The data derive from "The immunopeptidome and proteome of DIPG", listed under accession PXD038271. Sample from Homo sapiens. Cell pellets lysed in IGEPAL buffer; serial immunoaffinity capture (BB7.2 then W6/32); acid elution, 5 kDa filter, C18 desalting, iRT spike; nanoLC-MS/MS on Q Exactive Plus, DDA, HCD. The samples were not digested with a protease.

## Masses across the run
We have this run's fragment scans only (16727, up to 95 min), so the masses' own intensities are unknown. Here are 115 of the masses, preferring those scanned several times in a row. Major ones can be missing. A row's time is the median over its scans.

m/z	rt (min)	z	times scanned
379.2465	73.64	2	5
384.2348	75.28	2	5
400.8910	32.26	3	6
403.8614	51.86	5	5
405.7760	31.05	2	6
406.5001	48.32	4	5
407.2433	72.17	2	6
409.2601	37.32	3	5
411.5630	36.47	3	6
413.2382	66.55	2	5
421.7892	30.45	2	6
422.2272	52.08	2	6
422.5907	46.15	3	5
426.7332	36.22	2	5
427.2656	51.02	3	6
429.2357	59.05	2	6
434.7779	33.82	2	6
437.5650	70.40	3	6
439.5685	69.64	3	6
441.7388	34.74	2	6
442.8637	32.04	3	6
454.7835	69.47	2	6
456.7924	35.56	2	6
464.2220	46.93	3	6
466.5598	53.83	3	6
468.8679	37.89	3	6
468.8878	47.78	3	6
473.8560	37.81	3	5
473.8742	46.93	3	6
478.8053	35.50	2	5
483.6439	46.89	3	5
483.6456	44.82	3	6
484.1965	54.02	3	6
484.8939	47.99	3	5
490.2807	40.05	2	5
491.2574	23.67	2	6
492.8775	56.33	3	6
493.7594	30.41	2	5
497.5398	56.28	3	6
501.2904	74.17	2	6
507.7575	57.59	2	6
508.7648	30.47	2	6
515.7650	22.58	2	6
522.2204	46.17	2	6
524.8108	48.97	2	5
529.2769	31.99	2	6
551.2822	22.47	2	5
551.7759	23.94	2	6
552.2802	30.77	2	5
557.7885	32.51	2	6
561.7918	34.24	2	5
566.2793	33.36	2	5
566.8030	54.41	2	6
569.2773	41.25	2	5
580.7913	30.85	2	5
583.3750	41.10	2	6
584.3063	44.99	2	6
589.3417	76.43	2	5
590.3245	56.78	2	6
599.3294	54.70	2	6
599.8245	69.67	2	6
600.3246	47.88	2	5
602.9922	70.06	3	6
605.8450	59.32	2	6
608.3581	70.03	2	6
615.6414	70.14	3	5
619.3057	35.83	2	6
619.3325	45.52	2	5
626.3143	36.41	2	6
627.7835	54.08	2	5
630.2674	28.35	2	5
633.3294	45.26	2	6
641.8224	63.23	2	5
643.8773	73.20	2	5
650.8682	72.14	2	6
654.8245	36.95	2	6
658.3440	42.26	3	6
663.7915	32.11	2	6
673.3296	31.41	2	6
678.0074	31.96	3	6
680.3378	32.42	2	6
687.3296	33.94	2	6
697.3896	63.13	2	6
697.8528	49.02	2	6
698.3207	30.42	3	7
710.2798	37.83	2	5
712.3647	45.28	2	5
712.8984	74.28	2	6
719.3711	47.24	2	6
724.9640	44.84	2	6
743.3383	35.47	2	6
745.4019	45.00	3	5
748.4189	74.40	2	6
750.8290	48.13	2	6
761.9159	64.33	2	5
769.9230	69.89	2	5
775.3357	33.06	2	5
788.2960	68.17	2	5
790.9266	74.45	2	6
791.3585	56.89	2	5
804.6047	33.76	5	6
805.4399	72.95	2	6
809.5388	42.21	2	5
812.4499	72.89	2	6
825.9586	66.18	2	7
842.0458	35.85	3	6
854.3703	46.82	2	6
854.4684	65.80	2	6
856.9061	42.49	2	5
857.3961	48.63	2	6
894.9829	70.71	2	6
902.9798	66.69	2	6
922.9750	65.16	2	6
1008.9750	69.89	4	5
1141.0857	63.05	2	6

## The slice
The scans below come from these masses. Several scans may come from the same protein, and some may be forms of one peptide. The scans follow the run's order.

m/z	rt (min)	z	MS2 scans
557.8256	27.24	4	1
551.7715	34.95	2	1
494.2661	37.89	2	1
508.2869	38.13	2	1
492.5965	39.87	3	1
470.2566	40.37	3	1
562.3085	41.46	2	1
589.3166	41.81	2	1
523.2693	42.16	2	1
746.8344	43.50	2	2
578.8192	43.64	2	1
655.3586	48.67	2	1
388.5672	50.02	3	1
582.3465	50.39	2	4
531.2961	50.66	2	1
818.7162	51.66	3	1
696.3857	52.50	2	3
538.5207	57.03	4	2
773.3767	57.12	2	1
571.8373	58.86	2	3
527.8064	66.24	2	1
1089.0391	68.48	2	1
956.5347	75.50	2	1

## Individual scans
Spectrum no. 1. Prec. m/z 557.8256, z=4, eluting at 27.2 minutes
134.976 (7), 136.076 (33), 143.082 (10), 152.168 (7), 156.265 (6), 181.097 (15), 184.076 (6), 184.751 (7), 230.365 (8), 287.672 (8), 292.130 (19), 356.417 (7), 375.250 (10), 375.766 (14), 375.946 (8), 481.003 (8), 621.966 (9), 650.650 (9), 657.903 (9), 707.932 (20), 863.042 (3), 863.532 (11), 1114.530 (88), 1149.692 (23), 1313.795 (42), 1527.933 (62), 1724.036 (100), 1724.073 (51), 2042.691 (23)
Ions assigned: y12 1313.795, y13^2+ +T 707.932, y14 +L 1527.933, y16 +PV 1724.036, b2 +YQ 292.130, int. AA 143.082, imm. Y 136.076
Hits: {"YQAAAPVLTPAKVTGKSKKRN": 0.90}

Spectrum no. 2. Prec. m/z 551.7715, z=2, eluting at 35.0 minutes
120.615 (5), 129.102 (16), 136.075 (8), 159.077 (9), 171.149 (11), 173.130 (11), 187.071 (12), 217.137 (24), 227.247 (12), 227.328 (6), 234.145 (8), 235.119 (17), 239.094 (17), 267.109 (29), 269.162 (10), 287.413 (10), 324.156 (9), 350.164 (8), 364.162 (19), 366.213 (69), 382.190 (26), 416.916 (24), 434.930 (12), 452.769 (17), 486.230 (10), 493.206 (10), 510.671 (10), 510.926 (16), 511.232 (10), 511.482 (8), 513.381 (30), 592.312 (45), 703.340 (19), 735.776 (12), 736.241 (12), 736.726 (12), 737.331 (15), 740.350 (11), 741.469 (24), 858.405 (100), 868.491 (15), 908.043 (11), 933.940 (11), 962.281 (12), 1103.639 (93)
Ions assigned: y2 +HI 269.162, y3 +P 366.213, y5 +PE 592.312, y7 +HE 858.405, b3 +MIH 382.190, b4 +E 511.232, b6 +PE 737.331, b8^2+ +PH 486.230, y6-H2O 703.340, a2 217.137, int. PEP 324.156, int. HEP 364.162, int. HEPE 493.206
Hits: {"MIHEPEPHI": 0.99}

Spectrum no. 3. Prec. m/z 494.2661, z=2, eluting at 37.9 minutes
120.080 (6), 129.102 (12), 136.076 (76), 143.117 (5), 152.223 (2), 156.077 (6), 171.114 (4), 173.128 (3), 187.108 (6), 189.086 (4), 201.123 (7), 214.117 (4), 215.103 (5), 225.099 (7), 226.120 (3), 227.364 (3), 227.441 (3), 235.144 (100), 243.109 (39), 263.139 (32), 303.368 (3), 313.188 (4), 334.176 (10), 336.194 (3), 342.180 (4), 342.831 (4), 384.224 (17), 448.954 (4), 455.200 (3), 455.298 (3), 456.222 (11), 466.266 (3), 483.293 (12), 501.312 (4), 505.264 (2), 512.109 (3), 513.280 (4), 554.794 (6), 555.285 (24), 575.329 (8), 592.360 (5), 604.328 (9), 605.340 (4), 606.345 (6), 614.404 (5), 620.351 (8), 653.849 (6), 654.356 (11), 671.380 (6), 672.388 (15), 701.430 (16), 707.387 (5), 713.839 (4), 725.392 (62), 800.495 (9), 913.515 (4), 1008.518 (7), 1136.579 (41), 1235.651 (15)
Ions assigned: y2 +HS 243.109, y3 +V 342.180, y4 +N 456.222, y5 +V 555.285, y6 +V 654.356, y7 +A 725.392, b2 +YV 263.139, b3 +A 334.176, y2-H2O 225.099, y7-H2O 707.387, a2 235.144, int. VA-CO 143.117, int. VA 171.114, int. VN 214.117, int. VVN 313.188, int. AVVN 384.224, imm. Y 136.076
Hits: {"YVAVVNVHS": 0.98}

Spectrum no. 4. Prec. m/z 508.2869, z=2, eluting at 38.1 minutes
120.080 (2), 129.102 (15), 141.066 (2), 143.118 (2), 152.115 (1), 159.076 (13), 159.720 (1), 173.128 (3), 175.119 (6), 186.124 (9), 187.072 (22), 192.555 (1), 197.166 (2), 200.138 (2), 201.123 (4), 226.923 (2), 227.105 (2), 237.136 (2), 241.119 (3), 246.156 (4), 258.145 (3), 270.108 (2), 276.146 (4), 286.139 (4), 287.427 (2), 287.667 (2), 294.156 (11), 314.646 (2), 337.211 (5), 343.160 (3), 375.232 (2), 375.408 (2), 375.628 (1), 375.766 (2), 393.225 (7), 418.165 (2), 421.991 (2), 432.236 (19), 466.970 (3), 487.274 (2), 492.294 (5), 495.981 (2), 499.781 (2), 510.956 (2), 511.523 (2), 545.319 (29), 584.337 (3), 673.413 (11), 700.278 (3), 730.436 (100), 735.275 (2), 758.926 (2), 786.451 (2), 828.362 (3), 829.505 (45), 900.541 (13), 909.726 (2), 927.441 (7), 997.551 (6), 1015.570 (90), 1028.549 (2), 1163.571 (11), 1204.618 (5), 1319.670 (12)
Ions assigned: y1 +R 175.119, y2 +A 246.156, y3 +W 432.236, y4 +I 545.319, y5 +K 673.413, y5^2+ 337.211, y6 +G 730.436, y7 +V 829.505, y8 +A 900.541, b2 +DA 187.072, b3 +V 286.139, b4 +G 343.160, b6 +KI 584.337, a2 159.076, a3 258.145, precursor-NH3^2+ 499.781, precursor 1015.570, int. GK 186.124
Hits: {"DAVGKIWAR": 0.99}

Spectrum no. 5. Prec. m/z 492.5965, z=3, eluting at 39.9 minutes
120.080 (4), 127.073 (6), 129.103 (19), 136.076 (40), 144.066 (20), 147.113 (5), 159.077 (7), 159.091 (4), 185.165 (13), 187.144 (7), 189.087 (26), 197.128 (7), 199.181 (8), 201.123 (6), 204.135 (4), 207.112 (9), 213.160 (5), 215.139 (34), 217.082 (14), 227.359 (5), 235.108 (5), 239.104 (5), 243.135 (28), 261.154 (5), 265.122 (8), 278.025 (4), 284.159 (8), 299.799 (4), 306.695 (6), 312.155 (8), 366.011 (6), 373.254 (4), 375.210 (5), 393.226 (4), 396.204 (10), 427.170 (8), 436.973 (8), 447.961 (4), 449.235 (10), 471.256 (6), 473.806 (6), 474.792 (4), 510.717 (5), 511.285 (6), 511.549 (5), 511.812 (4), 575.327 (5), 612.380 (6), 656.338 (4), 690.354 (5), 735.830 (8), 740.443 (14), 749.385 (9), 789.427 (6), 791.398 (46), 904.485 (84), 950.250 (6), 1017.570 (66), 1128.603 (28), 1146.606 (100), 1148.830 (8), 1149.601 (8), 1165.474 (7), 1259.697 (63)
Ions assigned: y1 +K 147.113, y2 +G 204.135, y5 +RQS 575.327, y6 +D 690.354, y7 +T 791.398, y7^2+ 396.204, y8 +I 904.485, y9 +I 1017.570, y10 +E 1146.606, y11 +I 1259.697, b2 +DT 217.082, y1-H2O 129.103, y10-H2O 1128.603, b3-H2O 312.155, b12-H2O^2+ 656.338, a2 189.087, int. TI-CO 187.144, int. TI-H2O 197.128, int. TI 215.139, int. IE 243.135
Hits: {"DTIEIITDRQSGK": 0.99}

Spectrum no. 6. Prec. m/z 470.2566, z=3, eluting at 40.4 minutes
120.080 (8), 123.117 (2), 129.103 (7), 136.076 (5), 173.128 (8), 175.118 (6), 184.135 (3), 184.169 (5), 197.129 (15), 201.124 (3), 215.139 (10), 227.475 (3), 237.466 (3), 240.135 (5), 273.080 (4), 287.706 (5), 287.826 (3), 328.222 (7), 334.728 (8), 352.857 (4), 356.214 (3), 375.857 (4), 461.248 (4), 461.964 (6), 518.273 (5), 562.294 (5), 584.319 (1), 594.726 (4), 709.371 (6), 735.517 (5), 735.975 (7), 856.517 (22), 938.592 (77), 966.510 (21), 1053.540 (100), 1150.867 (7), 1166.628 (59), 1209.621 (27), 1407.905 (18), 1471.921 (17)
Ions assigned: y1 +R 175.118, y5 461.248, y6 +T 562.294, y7 +F 709.371, y9 +TR 966.510, y10 +S 1053.540, y11 +I 1166.628, b3 +ELI 356.214, y10-H2O^2+ 518.273, a2 215.139, a3 328.222, int. IS-CO 173.128, int. IS 201.124, imm. F 120.080
Hits: {"ELISTRFTGATGR": 0.99}

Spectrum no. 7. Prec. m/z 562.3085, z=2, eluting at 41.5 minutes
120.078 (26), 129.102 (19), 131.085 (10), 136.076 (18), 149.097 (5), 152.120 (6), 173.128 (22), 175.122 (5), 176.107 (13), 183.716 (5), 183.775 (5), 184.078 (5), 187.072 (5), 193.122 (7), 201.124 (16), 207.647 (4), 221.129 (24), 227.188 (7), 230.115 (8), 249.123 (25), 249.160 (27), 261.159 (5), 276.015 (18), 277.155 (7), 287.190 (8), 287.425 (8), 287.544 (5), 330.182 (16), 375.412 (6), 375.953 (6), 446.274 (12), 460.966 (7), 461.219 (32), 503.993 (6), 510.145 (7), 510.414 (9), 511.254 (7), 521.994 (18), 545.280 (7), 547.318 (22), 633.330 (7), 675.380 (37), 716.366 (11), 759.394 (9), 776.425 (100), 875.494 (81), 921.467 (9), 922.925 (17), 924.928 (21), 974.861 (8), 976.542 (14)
Ions assigned: y1 +R 175.122, y4 +GIT 446.274, y5 +T 547.318, y6 +Q 675.380, y7 +T 776.425, y8 +V 875.494, y9 +T 976.542, b2 +FT 249.123, y7-NH3 759.394, b3-H2O 330.182, a2 221.129, int. TV-CO 173.128, int. TV 201.124, int. TQ 230.115, imm. F 120.078
Hits: {"FTVTQTGITR": 0.99}

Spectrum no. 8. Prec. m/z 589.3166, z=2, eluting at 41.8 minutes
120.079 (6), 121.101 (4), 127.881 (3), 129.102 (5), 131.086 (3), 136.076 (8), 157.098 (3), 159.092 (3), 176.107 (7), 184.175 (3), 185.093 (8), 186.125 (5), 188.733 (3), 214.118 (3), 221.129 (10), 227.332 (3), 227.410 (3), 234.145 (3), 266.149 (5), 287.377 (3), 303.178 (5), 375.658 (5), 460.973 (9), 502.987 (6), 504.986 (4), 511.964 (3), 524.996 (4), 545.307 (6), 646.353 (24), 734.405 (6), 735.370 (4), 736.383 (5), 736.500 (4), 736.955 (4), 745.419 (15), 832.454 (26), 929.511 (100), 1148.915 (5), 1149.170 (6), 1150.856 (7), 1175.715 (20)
Ions assigned: y2 +QR 303.178, y4 +IE 545.307, y5 +T 646.353, y6 +V 745.419, y7 +S 832.454, y8 +P 929.511, a2 221.129, int. PS-CO 157.098, int. PS 185.093, imm. F 120.079
Hits: {"FTPSVTIEQR": 0.99}

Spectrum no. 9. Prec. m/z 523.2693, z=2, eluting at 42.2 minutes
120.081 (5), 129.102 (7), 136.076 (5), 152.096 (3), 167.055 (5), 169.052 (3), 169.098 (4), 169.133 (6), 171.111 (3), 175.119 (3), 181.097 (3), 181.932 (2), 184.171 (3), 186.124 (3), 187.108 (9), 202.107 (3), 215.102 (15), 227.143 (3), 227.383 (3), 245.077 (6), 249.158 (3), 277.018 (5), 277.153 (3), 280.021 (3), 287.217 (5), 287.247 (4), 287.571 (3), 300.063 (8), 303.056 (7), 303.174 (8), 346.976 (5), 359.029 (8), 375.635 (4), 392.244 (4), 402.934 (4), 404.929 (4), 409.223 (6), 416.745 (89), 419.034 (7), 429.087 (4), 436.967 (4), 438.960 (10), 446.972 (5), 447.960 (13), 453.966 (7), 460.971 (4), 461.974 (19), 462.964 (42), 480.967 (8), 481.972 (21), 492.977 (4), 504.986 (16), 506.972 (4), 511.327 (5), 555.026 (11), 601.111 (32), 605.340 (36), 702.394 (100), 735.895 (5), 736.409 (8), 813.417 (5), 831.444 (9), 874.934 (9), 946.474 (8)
Ions assigned: y1 +R 175.119, y3 +FS 409.223, y5 +PV 605.340, y5^2+ 303.174, y6 +P 702.394, y7 +E 831.444, y8 +D 946.474, b2 +VD 215.102, y7-H2O 813.417, a2 187.108, imm. F 120.081
Hits: {"VDEPPVFSR": 0.99}

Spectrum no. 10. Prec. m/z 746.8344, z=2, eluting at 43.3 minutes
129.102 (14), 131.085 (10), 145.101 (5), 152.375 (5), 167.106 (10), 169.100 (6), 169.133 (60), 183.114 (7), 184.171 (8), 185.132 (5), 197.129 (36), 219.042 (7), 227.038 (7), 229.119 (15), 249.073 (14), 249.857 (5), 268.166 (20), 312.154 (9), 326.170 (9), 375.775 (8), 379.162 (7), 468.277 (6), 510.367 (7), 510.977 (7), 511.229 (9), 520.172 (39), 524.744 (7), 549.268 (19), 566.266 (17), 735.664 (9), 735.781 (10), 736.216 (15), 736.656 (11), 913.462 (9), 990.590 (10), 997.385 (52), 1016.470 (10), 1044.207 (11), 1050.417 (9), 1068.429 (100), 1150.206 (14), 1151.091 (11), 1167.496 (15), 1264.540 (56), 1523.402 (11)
Ions assigned: y2 +DD 249.073, y5 +PAC 520.172, y9 997.385, y10 +A 1068.429, y11 +V 1167.496, y12 +P 1264.540, b2 +LD 229.119, b3 +P 326.170, y10-H2O 1050.417, int. PV-CO 169.133, int. PV 197.129, int. CD 219.042, int. PVA 268.166, int. DPV 312.154
Hits: {"LDPVAGYKEPACDD": 0.90}

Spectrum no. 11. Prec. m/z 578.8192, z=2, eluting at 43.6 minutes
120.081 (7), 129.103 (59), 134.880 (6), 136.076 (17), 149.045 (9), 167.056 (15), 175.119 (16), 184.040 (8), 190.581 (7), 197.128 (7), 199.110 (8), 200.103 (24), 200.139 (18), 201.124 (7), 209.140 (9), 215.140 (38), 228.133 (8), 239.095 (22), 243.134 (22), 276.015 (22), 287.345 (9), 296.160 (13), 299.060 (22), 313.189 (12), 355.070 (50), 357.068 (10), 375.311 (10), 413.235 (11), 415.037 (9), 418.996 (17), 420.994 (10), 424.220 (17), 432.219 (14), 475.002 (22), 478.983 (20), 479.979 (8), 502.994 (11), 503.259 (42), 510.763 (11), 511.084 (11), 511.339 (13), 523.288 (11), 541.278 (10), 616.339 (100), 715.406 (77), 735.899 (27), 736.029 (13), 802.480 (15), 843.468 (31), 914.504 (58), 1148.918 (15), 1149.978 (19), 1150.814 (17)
Ions assigned: y1 +R 175.119, y3 +QE 432.219, y4 +A 503.259, y5 +L 616.339, y6 +V 715.406, y7 +Q 843.468, y8 +A 914.504, b2 +EL 243.134, y7-H2O^2+ 413.235, b3-H2O 296.160, b4-H2O 424.220, b5-H2O 523.288, a2 215.140, int. AQ 200.103, int. QV-CO 200.139, int. QV 228.133, int. LAQ 313.189
Hits: {"ELAQVLAQER": 0.99}

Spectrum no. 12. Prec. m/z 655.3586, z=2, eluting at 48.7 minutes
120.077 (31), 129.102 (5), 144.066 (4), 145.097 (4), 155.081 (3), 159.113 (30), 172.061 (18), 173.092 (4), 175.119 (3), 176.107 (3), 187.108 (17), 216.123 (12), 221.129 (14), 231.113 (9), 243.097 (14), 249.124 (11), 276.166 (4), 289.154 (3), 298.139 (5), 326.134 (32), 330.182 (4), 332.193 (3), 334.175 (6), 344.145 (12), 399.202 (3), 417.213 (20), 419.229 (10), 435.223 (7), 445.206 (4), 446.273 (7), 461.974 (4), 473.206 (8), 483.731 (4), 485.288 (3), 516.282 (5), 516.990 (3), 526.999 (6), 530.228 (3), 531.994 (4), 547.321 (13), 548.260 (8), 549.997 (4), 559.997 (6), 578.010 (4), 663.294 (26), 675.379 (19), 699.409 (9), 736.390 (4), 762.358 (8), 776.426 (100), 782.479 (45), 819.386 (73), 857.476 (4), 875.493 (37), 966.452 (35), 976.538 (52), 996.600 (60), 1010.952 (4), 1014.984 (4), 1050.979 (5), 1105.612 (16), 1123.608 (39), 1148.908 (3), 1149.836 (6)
Against scan 7, the neutral mass is about 186.10 Da heavier. Shared peaks include scan 7's y1, y4, y5, y6, y7, y8 and y9. Shifted by that mass: that scan's b2 to 435.223 (b4 here).
Ions assigned: y1 +R 175.119, y2 +T 276.166, y4 +GI 446.273, y5 +T 547.321, y6 +Q 675.379, y7 +T 776.426, y8 +V 875.493, y9 +T 976.538, y10 +F 1123.608, b2 +SV 187.108, b3 +F 334.175, b4 +T 435.223, y8-H2O 857.476, b4-H2O 417.213, b5-H2O 516.282, a2 159.113, int. FT-CO 221.129, int. FT-H2O 231.113, int. FT 249.124
Hits: {"SVFTVTQTGITR": 0.99}

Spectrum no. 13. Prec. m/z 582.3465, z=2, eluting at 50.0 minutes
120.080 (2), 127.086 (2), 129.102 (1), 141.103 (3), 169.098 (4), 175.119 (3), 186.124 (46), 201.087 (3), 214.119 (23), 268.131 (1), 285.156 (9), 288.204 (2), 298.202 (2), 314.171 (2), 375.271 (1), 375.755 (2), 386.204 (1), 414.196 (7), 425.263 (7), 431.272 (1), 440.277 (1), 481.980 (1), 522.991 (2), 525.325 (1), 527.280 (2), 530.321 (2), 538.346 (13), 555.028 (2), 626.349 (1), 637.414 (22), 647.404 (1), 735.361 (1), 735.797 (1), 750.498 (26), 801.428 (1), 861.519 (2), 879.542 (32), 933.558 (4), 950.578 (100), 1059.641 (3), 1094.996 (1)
Ions assigned: y1 +R 175.119, y2 +I 288.204, y3 +H 425.263, y4 +I 538.346, y5 +V 637.414, y6 +I 750.498, y6^2+ 375.755, y7 +E 879.542, y7^2+ 440.277, y8 +A 950.578, y9^2+ +V 525.325, b2 +NV 214.119, b3 +A 285.156, b4 +E 414.196, b5 +I 527.280, b6 +V 626.349, y7-H2O 861.519, y7-H2O^2+ 431.272, y8-NH3 933.558, b3-NH3 268.131, a2 186.124, a4 386.204, int. AE 201.087, int. AEI 314.171
Hits: {"NVAEIVIHIR": 0.99}

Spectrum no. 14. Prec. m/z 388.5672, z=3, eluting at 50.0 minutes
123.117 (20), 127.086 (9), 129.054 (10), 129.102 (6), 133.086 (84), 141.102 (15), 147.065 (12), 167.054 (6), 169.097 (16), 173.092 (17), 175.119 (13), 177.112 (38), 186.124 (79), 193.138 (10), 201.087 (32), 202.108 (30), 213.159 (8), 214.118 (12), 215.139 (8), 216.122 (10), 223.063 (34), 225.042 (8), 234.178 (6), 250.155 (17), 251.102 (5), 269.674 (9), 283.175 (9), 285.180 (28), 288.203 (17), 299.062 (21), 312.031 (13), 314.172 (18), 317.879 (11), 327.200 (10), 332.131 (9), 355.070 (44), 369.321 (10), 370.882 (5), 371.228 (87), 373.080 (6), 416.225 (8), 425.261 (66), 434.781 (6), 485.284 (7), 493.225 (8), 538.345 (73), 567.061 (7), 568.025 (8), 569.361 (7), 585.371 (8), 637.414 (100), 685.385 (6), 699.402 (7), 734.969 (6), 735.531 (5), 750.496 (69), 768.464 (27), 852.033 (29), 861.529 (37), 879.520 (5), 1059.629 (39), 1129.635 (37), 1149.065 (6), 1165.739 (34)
Same neutral mass as scan 13, at another charge and at about the same time. Shared peaks include that scan's b2, y1, y2, y3, y4, y5 and y6.
Ions assigned: y1 +R 175.119, y2 +I 288.203, y3 +H 425.261, y4 +I 538.345, y4^2+ 269.674, y5 +V 637.414, y6 +I 750.496, b2 +NV 214.118, y7-H2O 861.529, a2 186.124, int. AEI 314.172
Hits: {"NVAEIVIHIR": 0.99}

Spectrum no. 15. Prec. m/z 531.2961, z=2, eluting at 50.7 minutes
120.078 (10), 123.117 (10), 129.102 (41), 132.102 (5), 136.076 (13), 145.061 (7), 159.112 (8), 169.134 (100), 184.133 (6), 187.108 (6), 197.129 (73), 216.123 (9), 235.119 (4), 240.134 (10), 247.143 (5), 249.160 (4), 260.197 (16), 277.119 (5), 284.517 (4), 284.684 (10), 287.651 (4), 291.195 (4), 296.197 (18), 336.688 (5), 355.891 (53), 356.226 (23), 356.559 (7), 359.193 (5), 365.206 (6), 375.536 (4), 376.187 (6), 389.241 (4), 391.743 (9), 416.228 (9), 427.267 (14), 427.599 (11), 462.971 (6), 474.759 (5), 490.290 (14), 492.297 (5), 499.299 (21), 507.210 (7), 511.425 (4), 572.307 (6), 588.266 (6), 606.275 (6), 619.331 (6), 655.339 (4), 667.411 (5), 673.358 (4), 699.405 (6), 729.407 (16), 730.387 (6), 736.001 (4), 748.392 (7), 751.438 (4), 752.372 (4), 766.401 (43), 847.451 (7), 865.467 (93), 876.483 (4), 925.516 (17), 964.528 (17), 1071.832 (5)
Ions assigned: y1 +L 132.102, y2 +K 260.197, y3 +E 389.241, y4 +T 490.290, y5 +E 619.331, y6 +F 766.401, y7 +V 865.467, y8 +V 964.528, b2 +PV 197.129, b3 +V 296.197, b5 +FE 572.307, b6 +T 673.358, y6-H2O 748.392, y7-H2O 847.451, b6-H2O 655.339, a2 169.134, int. VF 247.143, int. FE 277.119, int. TEK 359.193, int. VFE 376.187, int. FETE 507.210, imm. F 120.078
Hits: {"PVVFETEKL": 0.99}

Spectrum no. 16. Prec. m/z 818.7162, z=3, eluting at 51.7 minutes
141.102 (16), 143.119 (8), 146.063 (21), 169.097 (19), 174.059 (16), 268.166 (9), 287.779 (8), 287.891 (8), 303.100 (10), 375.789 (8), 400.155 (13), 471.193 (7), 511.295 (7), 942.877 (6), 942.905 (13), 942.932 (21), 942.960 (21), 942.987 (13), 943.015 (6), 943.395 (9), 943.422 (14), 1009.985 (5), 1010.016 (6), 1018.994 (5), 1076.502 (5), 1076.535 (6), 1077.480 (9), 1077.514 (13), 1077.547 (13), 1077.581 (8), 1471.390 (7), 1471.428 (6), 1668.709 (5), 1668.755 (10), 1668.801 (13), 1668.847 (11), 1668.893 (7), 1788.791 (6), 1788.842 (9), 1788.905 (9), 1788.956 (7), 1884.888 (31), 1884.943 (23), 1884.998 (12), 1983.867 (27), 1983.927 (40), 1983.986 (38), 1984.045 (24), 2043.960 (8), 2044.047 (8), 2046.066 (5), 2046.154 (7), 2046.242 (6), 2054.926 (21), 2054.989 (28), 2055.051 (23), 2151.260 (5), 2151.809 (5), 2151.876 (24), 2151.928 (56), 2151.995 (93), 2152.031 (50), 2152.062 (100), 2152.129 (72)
Ions assigned: y14 1668.801, y16 +SE 1884.888, y16^2+ 942.960, y17 +V 1983.927, y18 +A 2054.989, y19 +P 2152.031, y19^2+ 1076.535, b1 +[Acetyl]-M 174.059, b2 +E 303.100, b3 +P 400.155, b4 +A 471.193, y18-H2O^2+ 1018.994, a1 146.063, int. PAV 268.166
Hits: {"[Acetyl]-MEPAVSEPMRDQVARTHLTED": 0.90}

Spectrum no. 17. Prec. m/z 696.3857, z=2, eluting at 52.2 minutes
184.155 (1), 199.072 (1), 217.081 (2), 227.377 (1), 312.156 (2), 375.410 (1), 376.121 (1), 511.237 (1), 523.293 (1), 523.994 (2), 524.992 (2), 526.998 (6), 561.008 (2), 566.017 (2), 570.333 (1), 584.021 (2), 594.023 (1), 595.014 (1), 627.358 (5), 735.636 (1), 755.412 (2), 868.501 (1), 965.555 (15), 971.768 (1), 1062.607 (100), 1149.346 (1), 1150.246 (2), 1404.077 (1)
Ions assigned: y5 570.333, y6 +G 627.358, y7 +Q 755.412, y8 +L 868.501, y9 +P 965.555, y10 +P 1062.607, b2 +DT 217.081, y10-NH3^2+ 523.293, b2-H2O 199.072, b3-H2O 312.156
Hits: {"DTLPPLQGPGQLR": 0.99}

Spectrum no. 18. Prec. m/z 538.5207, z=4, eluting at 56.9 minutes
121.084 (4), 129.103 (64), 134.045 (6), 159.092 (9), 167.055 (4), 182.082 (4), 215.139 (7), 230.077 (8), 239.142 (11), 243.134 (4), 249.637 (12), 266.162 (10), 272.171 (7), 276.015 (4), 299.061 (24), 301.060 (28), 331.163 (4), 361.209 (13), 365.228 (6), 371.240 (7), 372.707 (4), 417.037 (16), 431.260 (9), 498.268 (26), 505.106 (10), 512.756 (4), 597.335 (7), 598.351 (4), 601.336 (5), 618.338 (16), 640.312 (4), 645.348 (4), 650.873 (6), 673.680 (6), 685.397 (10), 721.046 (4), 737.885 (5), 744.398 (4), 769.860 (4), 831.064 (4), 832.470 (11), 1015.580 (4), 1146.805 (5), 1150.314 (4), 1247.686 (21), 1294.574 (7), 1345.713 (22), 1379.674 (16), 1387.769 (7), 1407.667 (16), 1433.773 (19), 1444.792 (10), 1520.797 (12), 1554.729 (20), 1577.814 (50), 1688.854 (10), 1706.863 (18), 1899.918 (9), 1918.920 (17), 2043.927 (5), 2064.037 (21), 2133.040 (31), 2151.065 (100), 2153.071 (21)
Ions assigned: y1 +D 134.045, y3 +KV 361.209, y4 +H 498.268, y4^2+ 249.637, y5 +V 597.335, y6 +F 744.398, y6^2+ 372.707, y10 1247.686, y11 +W 1433.773, y12 +S 1520.797, y13 +G 1577.814, y14 +E 1706.863, y17 +KDN 2064.037, b3 +SKD 331.163, b11 1294.574, b12 +L 1407.667, b13 +F 1554.729, b16 +VHK 1918.920, b16^3+ 640.312, y14-H2O 1688.854, a12 1379.674, precursor 2151.065, int. VHK 365.228, imm. W 159.092
Hits: {"SKDNEGSWFRSLFVHKVD": 0.99}

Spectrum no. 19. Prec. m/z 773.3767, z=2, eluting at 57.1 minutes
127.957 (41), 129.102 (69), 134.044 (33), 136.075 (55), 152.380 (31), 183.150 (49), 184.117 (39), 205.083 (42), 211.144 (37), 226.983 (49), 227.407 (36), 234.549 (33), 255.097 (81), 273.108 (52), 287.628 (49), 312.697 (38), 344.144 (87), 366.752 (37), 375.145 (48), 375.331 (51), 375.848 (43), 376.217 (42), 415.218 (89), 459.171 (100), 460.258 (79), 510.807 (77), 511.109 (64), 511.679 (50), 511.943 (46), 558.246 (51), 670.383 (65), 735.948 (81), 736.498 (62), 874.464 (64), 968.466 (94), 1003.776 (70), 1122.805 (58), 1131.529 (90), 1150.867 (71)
Ions assigned: y1 +D 134.044, y2 +A 205.083, y4 +PL 415.218, y8 874.464, b2 +[Acetyl]-TE 273.108, b3 +A 344.144, b4 +D 459.171, b9 968.466, b10 +Y 1131.529, b2-H2O 255.097, imm. Y 136.075
Hits: {"[Acetyl]-TEADVNPKAYPLAD": 0.99}

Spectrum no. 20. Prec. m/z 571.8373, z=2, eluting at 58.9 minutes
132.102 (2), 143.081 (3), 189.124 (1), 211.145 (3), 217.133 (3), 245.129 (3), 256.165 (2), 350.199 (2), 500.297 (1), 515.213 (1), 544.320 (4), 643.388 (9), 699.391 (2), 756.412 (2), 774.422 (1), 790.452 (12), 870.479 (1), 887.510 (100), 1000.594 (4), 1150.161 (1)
Ions assigned: y1 +L 132.102, y2 +G 189.124, y5 +RQA 544.320, y6 +V 643.388, y7 +F 790.452, y8 +P 887.510, y9 +L 1000.594, b2 +AA 143.081, b3 +L 256.165, y8-NH3 870.479, int. LP 211.145, int. PF-CO 217.133, int. PF 245.129, int. PFVR 500.297, int. PFVRQA 699.391
Hits: {"AALPFVRQAGL": 0.99}

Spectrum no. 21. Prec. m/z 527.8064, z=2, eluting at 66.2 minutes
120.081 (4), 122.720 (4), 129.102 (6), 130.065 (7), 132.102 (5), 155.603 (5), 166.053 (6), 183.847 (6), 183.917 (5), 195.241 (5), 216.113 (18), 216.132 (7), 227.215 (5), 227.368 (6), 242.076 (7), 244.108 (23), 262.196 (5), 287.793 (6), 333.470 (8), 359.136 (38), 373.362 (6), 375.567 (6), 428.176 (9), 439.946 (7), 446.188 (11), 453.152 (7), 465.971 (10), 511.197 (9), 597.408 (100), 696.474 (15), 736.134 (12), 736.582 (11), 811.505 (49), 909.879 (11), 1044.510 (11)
Ions assigned: y5 597.408, y6 +V 696.474, y7 +D 811.505, b2 +GW 244.108, b3 +D 359.136, a2 216.113
Hits: {"GWDVPVILR": 0.90}

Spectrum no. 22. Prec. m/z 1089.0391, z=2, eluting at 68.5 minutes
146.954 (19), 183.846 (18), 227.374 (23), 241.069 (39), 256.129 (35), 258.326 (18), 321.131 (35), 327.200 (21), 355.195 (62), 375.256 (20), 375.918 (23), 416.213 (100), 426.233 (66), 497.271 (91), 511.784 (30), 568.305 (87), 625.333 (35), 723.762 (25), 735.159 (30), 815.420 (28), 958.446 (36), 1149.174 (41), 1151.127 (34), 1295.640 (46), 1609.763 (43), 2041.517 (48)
Ions assigned: y4 416.213, y12 1295.640, y16 1609.763, b3 +[Acetyl]-AAA 256.129, b4 +V 355.195, b5 +A 426.233, b6 +A 497.271, b7 +A 568.305, b8 +G 625.333, a4 327.200
Hits: {"[Acetyl]-AAAVAAAGAGEPQSPDELLPKGD": 0.90}

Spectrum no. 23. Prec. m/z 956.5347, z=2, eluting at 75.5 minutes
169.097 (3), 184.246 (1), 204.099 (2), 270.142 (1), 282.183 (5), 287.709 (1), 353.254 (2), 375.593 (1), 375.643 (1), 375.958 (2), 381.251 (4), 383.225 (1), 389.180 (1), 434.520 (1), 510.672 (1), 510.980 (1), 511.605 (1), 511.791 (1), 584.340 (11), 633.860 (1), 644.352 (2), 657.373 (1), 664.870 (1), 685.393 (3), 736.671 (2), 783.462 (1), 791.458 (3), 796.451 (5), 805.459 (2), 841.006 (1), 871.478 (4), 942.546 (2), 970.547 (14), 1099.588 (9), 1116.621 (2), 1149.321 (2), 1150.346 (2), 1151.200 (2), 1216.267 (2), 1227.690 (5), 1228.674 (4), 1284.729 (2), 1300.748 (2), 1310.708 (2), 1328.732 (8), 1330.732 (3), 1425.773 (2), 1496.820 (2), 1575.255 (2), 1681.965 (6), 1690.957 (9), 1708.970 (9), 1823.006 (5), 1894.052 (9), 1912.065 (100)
Ions assigned: y2 +NA 204.099, y6 584.340, y7 +T 685.393, b3 +[Acetyl]-AQF 389.180, b5 +VR 644.352, b7 +NL 871.478, b8 +V 970.547, b9 +E 1099.588, b10 +K 1227.690, b11 +T 1328.732, b11^2+ 664.870, b12 +P 1425.773, b13 +A 1496.820, b14^2+ +L 805.459, b15 +V 1708.970, b16 +N 1823.006, y8-NH3 796.451, b11-H2O 1310.708, b15-H2O 1690.957, a8 942.546, precursor 1912.065, int. PAL 282.183, int. PALV 381.251
Hits: {"[Acetyl]-AQFVRNLVEKTPALVNA": 0.99}

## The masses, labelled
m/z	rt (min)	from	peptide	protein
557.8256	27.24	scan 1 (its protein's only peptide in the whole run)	YQAAAPVLTPAKVTGKSKKRN	KRTCAP2 (rests on one peptide)
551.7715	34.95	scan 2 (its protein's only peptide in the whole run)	MIHEPEPHI	CKS1B (or a close relative) (rests on one peptide)
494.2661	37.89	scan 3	YVAVVNVHS	TMEM147
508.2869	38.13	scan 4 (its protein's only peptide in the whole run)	DAVGKIWAR	FAM43B (rests on one peptide)
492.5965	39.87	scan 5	DTIEIITDRQSGK	HNRNPA2B1
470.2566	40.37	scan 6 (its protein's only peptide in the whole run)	ELISTRFTGATGR	YPEL5 (rests on one peptide)
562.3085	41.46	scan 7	FTVTQTGITR	PCDH15
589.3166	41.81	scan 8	FTPSVTIEQR	TRRAP
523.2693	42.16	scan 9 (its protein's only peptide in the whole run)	VDEPPVFSR	CDH10 (rests on one peptide)
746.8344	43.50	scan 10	LDPVAGYKEPACDD	AHSG of Bos taurus, a contaminant
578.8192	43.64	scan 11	ELAQVLAQER	FASN
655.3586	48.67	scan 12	SVFTVTQTGITR	PCDH15
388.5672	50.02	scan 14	NVAEIVIHIR	NUF2
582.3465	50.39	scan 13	NVAEIVIHIR	NUF2
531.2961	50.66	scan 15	PVVFETEKL	TOMM22
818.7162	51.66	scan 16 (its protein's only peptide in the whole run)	[Acetyl]-MEPAVSEPMRDQVARTHLTED	NSDHL (rests on one peptide)
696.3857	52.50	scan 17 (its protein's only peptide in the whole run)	DTLPPLQGPGQLR	CHADL (rests on one peptide)
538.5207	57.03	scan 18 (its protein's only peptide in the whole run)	SKDNEGSWFRSLFVHKVD	NIPSNAP1 (rests on one peptide)
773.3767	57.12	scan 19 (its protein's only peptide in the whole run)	[Acetyl]-TEADVNPKAYPLAD	SNU13 (rests on one peptide)
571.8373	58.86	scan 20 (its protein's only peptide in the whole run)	AALPFVRQAGL	HACD2 (rests on one peptide)
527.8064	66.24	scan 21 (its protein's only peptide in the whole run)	GWDVPVILR	CGRRF1 (rests on one peptide)
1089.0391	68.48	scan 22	[Acetyl]-AAAVAAAGAGEPQSPDELLPKGD	TOMM22
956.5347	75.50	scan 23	[Acetyl]-AQFVRNLVEKTPALVNA	ATP5MG

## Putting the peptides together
- Scans 7 and 12: 2 peptides of Protocadherin-15 (PCDH15, Q96QU1). These scans cover residues 450-461 of its 1955 residues.
- Scans 15 and 22: 2 peptides of Mitochondrial import receptor subunit TOM22 homolog (TOMM22, Q9NS69). These scans cover residues 2-24 and 98-106 of its 142 residues.